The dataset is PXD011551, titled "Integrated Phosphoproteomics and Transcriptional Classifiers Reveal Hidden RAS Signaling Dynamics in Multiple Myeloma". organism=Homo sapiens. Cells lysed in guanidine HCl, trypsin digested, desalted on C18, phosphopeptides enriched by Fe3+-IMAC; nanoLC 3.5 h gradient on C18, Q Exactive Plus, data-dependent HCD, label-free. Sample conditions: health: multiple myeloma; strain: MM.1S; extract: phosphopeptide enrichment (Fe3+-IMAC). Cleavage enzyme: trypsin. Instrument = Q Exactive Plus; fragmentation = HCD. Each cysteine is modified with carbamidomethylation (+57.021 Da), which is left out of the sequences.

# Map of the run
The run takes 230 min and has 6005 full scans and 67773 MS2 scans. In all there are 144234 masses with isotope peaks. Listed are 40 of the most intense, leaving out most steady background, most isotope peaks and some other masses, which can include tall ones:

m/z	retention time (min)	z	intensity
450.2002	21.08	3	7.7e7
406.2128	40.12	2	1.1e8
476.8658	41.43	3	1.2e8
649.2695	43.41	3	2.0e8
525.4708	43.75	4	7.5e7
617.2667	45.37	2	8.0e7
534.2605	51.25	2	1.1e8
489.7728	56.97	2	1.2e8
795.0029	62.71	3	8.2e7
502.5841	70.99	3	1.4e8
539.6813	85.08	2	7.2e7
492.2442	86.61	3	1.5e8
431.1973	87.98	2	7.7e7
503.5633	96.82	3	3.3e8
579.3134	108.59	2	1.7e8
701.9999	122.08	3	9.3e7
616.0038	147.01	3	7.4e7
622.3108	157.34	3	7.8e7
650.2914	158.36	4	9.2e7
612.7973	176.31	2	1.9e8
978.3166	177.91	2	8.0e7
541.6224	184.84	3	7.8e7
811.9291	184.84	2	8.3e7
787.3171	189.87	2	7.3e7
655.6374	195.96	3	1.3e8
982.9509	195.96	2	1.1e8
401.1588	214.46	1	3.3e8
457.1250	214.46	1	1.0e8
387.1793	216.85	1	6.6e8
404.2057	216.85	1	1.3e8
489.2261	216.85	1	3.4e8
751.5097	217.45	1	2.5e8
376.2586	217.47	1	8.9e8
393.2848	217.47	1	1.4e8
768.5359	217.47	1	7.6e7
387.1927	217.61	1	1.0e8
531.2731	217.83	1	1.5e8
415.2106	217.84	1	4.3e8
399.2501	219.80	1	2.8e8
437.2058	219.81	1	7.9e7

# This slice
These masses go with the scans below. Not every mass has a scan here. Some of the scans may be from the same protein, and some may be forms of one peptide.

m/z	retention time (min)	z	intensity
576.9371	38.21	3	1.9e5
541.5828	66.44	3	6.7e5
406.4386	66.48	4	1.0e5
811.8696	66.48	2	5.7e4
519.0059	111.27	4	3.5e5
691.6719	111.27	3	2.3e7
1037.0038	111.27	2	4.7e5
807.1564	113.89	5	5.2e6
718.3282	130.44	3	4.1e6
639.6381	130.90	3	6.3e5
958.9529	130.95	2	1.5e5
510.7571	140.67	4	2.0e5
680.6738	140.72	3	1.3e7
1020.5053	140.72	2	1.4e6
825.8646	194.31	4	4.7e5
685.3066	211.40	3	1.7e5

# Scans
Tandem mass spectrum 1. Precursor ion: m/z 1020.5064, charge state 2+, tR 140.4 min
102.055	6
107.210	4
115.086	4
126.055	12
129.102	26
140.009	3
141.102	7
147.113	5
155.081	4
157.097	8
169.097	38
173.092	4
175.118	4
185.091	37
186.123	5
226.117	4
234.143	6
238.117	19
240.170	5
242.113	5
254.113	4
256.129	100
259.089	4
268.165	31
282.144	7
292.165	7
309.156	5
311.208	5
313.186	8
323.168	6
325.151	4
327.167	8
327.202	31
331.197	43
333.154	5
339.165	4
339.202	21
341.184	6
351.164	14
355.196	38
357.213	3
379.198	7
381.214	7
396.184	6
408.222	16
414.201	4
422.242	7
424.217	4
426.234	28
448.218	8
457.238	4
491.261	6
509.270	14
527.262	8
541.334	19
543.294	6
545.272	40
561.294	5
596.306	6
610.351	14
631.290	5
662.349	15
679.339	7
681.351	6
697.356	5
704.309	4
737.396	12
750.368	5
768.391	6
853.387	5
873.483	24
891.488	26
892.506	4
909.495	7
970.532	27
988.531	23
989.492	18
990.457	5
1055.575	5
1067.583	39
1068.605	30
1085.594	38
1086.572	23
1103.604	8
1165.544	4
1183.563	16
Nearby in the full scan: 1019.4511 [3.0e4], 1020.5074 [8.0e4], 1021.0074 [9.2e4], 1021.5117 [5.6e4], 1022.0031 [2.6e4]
Explained peaks: y1-H2O = 129.102, PA-CO internal = 141.102, y1 = 147.113, AT-H2O internal = 155.081, a2 = 157.097, PA internal = 169.097, AT internal = 173.092, b2 = 185.091, y2 = 234.143, b3-H2O = 238.117, b3 = 256.129, PAV internal = 268.165, PPS internal = 282.144, PPP internal = 292.165, y3-H2O = 313.186, a4 = 327.202, y3 = 331.197, PAVA internal = 339.202, b4 = 355.196, PPPS internal = 379.198, b5-H2O = 408.222, b5 = 426.234, b6-H2O = 509.270, y5 = 541.334, b7-H2O = 596.306, y6-H3PO4 = 610.351, b8-H2O = 697.356, b9-H2O = 768.391, y9-H3PO4 = 891.488, y11-H3PO4 = 1085.594, y11 = 1183.563
Proposed sequence: SPAVATSTAAPPPPSS(ph)PLPSK
Probability correct: 95%
Other contenders: none
Protein: Ubiquitin-associated protein 2-like (UBAP2L, Q14157)

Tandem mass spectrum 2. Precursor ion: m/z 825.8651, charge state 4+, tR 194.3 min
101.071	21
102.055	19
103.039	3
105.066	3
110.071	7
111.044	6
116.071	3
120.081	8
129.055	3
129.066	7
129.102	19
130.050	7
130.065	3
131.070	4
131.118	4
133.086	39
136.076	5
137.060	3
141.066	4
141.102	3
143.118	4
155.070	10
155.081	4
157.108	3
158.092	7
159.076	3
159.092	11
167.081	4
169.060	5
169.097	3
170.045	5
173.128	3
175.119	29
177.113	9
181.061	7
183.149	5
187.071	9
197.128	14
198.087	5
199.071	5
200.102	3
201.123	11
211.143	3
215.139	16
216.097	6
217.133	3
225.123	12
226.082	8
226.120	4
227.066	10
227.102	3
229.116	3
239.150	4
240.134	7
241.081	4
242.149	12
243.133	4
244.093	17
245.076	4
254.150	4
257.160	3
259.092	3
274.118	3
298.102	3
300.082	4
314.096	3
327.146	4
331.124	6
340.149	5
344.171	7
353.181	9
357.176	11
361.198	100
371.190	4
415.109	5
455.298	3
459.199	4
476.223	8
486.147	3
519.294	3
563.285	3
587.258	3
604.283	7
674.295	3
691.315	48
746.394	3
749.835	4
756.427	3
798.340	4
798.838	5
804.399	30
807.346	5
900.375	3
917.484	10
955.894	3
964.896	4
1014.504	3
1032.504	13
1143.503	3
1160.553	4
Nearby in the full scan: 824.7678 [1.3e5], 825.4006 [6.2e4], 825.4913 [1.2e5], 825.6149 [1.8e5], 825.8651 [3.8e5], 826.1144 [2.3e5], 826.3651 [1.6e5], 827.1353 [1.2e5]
Explained peaks: imm. Q = 101.071, a1 = 102.055, y1-H2O = 157.108, y1-NH3 = 158.092, AD-CO internal = 159.076, imm. W = 159.092, LS-CO internal = 173.128, y1 = 175.119, AD internal = 187.071, SQ-H2O internal = 198.087, LS internal = 201.123, a2 = 215.139, SQ internal = 216.097, b2-H2O = 225.123, EN-H2O internal = 226.082, DE-H2O internal = 227.066, DL internal = 229.116, EE-H2O internal = 241.081, LQ internal = 242.149, b2 = 243.133, EN internal = 244.093, DE internal = 245.076, QK internal = 257.160, EE internal = 259.092, SQD internal = 331.124, y2-NH3 = 344.171, b3-H2O = 353.181, LQD internal = 357.176, y2 = 361.198, b3 = 371.190, y3-NH3 = 459.199, y3 = 476.223, y4-NH3 = 587.258, y4 = 604.283, y5-NH3 = 674.295, y5 = 691.315, b13-H3PO4++ = 749.835, b6 = 756.427, b13++ = 798.838, y6 = 804.399, b14-H3PO4++ = 807.346, b16-H3PO4++ = 900.375, y7 = 917.484, b17-H3PO4++ = 964.896, b8 = 1014.504, y8 = 1032.504, y9 = 1160.553
Proposed sequence: ELQKKEEENADS(ph)DDEGELQDLLSQDWR at M+1
Probability correct: 99%
Other contenders: none
Protein: Zinc finger protein 830 (ZNF830, Q96NB3)

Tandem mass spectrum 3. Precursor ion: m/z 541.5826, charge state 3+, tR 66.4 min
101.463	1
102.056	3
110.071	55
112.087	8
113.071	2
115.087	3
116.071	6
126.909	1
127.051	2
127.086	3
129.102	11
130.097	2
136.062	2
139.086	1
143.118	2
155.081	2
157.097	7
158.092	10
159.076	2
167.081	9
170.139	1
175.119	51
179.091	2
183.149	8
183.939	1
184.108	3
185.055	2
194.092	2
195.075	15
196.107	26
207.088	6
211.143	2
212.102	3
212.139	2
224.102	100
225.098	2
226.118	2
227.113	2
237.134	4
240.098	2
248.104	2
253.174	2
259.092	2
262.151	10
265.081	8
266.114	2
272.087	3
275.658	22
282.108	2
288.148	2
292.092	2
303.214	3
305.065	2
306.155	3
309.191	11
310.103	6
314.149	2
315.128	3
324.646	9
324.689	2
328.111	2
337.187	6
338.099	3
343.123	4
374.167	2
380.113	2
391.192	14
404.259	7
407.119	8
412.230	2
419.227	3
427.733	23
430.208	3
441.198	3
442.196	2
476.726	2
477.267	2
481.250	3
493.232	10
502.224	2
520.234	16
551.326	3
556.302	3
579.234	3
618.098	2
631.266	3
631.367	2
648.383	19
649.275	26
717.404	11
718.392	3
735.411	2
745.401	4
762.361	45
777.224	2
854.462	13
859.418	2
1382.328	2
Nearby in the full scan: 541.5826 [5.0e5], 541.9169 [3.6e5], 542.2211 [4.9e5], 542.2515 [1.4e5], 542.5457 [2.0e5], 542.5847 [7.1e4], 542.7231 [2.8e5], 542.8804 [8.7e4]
Explained peaks: imm. H = 110.071, imm. R-NH3 = 112.087, y1-NH3 = 158.092, y1 = 175.119, a2 = 184.108, b2-H2O = 194.092, b2-NH3 = 195.075, b2 = 212.102, b3-NH3 = 282.108, y2 = 303.214, y5++ = 324.689, y3 = 404.259, y7-H3PO4++ = 427.733, y7++ = 476.726, y8-H3PO4++ = 477.267, y4 = 551.326, y10-H3PO4++ = 556.302, y5-NH3 = 631.367, y5 = 648.383, y6-H3PO4 = 717.404, y7-H3PO4 = 854.462
Proposed sequence: NPSDSAVHS(ph)PFTKR
Probability correct: 99%
Other contenders: none
Protein: Ubiquitin-associated protein 2-like (UBAP2L, Q14157)

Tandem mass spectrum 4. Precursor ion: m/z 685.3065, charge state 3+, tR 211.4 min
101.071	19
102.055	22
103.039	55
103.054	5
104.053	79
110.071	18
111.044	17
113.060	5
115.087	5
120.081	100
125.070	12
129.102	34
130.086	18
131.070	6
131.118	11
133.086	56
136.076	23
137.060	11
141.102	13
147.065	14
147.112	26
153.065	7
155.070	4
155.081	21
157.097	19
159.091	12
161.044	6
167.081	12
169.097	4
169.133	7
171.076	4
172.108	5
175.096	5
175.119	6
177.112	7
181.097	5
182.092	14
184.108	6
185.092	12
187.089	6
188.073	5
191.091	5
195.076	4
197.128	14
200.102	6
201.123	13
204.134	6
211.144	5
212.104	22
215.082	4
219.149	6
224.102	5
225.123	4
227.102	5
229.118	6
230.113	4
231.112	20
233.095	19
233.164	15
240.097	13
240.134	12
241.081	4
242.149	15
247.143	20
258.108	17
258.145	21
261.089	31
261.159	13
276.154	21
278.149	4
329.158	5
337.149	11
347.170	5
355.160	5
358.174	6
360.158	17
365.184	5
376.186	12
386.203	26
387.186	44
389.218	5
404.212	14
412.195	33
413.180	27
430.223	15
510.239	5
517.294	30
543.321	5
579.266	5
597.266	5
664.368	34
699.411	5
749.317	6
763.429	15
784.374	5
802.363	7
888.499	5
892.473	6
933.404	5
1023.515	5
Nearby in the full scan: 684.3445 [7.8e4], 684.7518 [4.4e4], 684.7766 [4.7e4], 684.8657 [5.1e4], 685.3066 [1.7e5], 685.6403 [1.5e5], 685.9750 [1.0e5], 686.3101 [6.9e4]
Explained peaks: a1 = 101.071, imm. E = 102.055, imm. M = 104.053, imm. F = 120.081, y1-H2O = 129.102, y1-NH3 = 130.086, y1 = 147.112, a2 = 172.108, b2-H2O = 182.092, b2 = 200.102, y2-H2O = 258.145, y2 = 276.154, b3-H2O = 329.158, b3 = 347.170, EVF-H2O internal = 358.174, MEV internal = 360.158, EVF internal = 376.186, y3-H2O = 386.203, y3-NH3 = 387.186, FLQ internal = 389.218, y3 = 404.212, y4 = 517.294, y5 = 664.368, y6 = 763.429, b8-H3PO4 = 802.363, y7 = 892.473, b9-H3PO4 = 933.404, y8 = 1023.515
Proposed sequence: QAFT(ph)PSSTMMEVFLQEK
Probability correct: 55%
Other contenders: QAFTPS(ph)STMMEVFLQEK [25%]; QAFTPSS(ph)TMMEVFLQEK [15%]; QAFTPSST(ph)MMEVFLQEK [5%]
Protein: Ubiquitin-associated protein 2-like (UBAP2L, Q14157)

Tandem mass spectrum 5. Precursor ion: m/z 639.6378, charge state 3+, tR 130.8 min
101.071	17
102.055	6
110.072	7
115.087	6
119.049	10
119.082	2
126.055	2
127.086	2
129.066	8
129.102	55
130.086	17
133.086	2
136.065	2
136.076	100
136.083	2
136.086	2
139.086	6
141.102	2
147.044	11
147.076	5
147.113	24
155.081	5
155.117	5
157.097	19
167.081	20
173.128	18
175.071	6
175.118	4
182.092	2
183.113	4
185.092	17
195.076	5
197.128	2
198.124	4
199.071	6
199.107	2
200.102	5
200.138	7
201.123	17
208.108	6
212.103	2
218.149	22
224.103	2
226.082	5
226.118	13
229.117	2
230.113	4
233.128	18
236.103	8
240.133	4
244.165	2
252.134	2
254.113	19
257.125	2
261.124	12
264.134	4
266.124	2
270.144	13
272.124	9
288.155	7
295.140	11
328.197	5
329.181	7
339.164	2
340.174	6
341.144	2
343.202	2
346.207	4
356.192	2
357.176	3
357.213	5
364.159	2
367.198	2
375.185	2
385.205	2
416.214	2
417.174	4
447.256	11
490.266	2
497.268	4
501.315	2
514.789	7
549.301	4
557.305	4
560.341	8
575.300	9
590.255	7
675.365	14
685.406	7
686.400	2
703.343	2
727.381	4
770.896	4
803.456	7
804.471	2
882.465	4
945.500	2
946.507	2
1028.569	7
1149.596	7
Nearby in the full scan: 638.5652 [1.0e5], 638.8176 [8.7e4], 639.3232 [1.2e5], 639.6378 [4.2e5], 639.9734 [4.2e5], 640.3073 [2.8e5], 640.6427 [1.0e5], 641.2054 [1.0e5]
Explained peaks: imm. Q = 101.071, y1-H2O = 129.102, y1-NH3 = 130.086, imm. Y = 136.076, y1 = 147.113, y2-H2O = 200.138, y2-NH3 = 201.123, y2 = 218.149, a2 = 233.128, PSS-H2O internal = 254.113, b2 = 261.124, SSI-H2O internal = 270.144, PSS internal = 272.124, SSI internal = 288.155, y3-H2O = 328.197, y3-NH3 = 329.181, y3 = 346.207, KDL internal = 357.213, SSIS internal = 375.185, PSSI internal = 385.205, b4-H2O = 417.174, y4 = 447.256, y9++ = 514.789, y10-H3PO4++ = 549.301, y5 = 560.341, y6 = 675.365, y7 = 803.456, y9 = 1028.569
Proposed sequence: YPSSISSS(ph)PQKDLTQAK
Probability correct: 90%
Other contenders: none
Protein: Ubiquitin-associated protein 2-like (UBAP2L, Q14157)

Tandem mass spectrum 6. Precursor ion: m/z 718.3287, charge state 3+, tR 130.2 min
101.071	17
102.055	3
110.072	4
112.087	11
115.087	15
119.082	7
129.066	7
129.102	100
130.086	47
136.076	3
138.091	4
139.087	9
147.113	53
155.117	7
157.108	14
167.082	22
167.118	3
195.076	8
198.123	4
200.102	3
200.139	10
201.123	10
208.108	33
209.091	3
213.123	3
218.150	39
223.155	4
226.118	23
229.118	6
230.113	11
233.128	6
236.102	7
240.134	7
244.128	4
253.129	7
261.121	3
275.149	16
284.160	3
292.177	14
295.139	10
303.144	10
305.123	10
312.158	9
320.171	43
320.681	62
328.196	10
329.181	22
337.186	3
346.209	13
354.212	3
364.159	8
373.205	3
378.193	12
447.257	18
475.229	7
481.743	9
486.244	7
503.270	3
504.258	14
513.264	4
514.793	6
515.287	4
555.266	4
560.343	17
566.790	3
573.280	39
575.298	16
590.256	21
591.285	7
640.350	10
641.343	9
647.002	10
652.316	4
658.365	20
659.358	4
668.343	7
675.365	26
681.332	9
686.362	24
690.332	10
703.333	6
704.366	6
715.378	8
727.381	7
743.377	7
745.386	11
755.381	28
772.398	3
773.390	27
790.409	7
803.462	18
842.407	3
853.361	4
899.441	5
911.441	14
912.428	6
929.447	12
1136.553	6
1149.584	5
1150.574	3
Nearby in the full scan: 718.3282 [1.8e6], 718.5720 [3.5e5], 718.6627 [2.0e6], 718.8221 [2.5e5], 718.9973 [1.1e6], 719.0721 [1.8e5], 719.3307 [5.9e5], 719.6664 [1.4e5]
Against scan 5, this peptide measures about 236.07 Da heavier. Shared peaks include scan 5's y1, y2, y3, y4, y5, y6, y7 and y9++.
Explained peaks: imm. Q = 101.071, imm. R-NH3 = 112.087, y1-H2O = 129.102, y1-NH3 = 130.086, imm. Y = 136.076, y1 = 147.113, y2-H2O = 200.139, y2-NH3 = 201.123, y2 = 218.150, a2 = 292.177, b2-NH3 = 303.144, b2 = 320.171, y3-H2O = 328.196, y3-NH3 = 329.181, y3 = 346.209, PQK internal = 354.212, y4 = 447.257, b4-H2O = 486.244, b4 = 504.258, y9++ = 514.793, y5 = 560.343, b5-H2O = 573.280, b5 = 591.285, y6 = 675.365, b6-H2O = 686.362, b6 = 704.366, b7-H3PO4 = 773.390, y7 = 803.462, b7-H2O = 853.361
Proposed sequence: RYPSSIS(ph)SS(ph)PQKDLTQAK
Probability correct: 60%
Other contenders: RYPSSISS(ph)S(ph)PQKDLTQAK [15%]; RYPSSIS(ph)S(ph)SPQKDLTQAK [15%]; RYPSS(ph)ISSS(ph)PQKDLTQAK [5%]
Protein: Ubiquitin-associated protein 2-like (UBAP2L, Q14157)

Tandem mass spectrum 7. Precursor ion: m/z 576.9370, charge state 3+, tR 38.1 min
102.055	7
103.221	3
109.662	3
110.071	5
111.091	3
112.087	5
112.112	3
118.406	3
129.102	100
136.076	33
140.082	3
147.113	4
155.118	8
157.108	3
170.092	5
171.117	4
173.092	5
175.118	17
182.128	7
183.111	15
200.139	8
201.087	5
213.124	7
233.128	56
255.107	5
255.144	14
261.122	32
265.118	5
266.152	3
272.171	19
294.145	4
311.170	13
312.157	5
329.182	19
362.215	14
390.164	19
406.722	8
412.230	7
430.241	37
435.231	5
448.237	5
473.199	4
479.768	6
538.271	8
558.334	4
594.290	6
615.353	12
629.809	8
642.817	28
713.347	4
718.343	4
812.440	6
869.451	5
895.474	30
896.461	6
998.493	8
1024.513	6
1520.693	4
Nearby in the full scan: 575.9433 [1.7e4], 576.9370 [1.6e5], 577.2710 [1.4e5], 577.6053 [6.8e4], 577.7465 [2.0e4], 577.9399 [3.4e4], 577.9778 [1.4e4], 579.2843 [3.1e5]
Explained peaks: imm. E = 102.055, imm. R-NH3 = 112.087, imm. Y = 136.076, y1-H2O = 157.108, y1 = 175.118, b2-H2O = 182.128, b2-NH3 = 183.111, b2 = 200.139, y2-NH3 = 255.144, y2 = 272.171, b3-H2O = 311.170, b3-NH3 = 312.157, b3 = 329.182, EPY internal = 390.164, y8-H3PO4++ = 406.722, y4-H2O = 412.230, y4 = 430.241, y5 = 558.334, y6 = 615.353, b12-H3PO4++ = 629.809, b6 = 718.343, y8-H3PO4 = 812.440
Proposed sequence: KAEPYETS(ph)QGKGTPR
Probability correct: 98%
Other contenders: none
Protein: Serine/threonine-protein kinase tousled-like 2 (TLK2, Q86UE8)

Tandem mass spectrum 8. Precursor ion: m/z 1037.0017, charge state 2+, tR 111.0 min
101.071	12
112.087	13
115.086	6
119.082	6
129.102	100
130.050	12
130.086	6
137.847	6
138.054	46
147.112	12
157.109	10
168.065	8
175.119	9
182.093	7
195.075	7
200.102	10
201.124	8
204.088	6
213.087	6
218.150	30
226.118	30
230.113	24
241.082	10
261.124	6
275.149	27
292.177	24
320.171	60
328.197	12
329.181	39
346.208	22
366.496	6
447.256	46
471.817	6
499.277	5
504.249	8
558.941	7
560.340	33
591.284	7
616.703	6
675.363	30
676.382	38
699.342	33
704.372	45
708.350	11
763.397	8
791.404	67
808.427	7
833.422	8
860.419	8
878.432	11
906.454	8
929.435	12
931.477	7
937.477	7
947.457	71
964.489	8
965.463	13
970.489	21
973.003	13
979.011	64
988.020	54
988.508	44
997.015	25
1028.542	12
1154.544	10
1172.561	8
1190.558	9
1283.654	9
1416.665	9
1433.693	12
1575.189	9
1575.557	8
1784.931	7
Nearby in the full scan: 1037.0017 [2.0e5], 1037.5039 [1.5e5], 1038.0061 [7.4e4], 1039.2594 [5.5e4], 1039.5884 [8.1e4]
Against scan 5, the neutral mass is about 156.10 Da heavier. Recurring here: that scan's y1, y2, y3, y4, y5 and y6.
Explained peaks: imm. Q = 101.071, imm. R-NH3 = 112.087, y1-H2O = 129.102, y1-NH3 = 130.086, y1 = 147.112, QA internal = 200.102, y2-NH3 = 201.124, y2 = 218.150, PQ internal = 226.118, TQ internal = 230.113, YP internal = 261.124, a2 = 292.177, b2 = 320.171, y3-H2O = 328.197, y3-NH3 = 329.181, y3 = 346.208, y4 = 447.256, y5 = 560.340, b5 = 591.284, y6 = 675.363, a6 = 676.382, b6 = 704.372, b13-H3PO4++ = 708.350, b7 = 791.404, b8-H2O = 860.419, b8 = 878.432, b9-H3PO4 = 947.457, precursor-H3PO4++ = 988.020, b11-H3PO4 = 1172.561
Proposed sequence: RYPSSISSS(ph)PQKDLTQAK
Probability correct: 95%
Other contenders: none
Protein: Ubiquitin-associated protein 2-like (UBAP2L, Q14157)

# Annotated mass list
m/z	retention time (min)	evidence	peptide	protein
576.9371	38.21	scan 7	KAEPYETS(ph)QGKGTPR	TLK2
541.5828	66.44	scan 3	NPSDSAVHS(ph)PFTKR	UBAP2L
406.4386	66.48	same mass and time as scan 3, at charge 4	NPSDSAVHS(ph)PFTKR	UBAP2L
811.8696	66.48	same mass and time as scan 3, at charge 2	NPSDSAVHS(ph)PFTKR	UBAP2L
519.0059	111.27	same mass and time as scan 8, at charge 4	RYPSSISSS(ph)PQKDLTQAK	UBAP2L
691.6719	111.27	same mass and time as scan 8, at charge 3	RYPSSISSS(ph)PQKDLTQAK	UBAP2L
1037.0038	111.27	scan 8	RYPSSISSS(ph)PQKDLTQAK	UBAP2L
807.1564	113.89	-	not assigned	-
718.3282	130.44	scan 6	RYPSSIS(ph)SS(ph)PQKDLTQAK (site uncertain)	UBAP2L
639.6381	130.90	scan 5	YPSSISSS(ph)PQKDLTQAK	UBAP2L
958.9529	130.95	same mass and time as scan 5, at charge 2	YPSSISSS(ph)PQKDLTQAK	UBAP2L
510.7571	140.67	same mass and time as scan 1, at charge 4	SPAVATSTAAPPPPSS(ph)PLPSK	UBAP2L
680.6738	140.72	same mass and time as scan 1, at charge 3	SPAVATSTAAPPPPSS(ph)PLPSK	UBAP2L
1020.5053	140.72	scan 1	SPAVATSTAAPPPPSS(ph)PLPSK	UBAP2L
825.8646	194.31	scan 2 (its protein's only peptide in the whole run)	ELQKKEEENADS(ph)DDEGELQDLLSQDWR at M+1	ZNF830 (rests on one peptide)
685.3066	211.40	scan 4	QAFT(ph)PSSTMMEVFLQEK (site uncertain)	UBAP2L

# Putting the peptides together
- Scans 1, 3, 4, 5, 6 and 8: 5 peptides of Ubiquitin-associated protein 2-like (UBAP2L, Q14157). These scans cover residues 408-459 and 601-618 of its 1087 residues.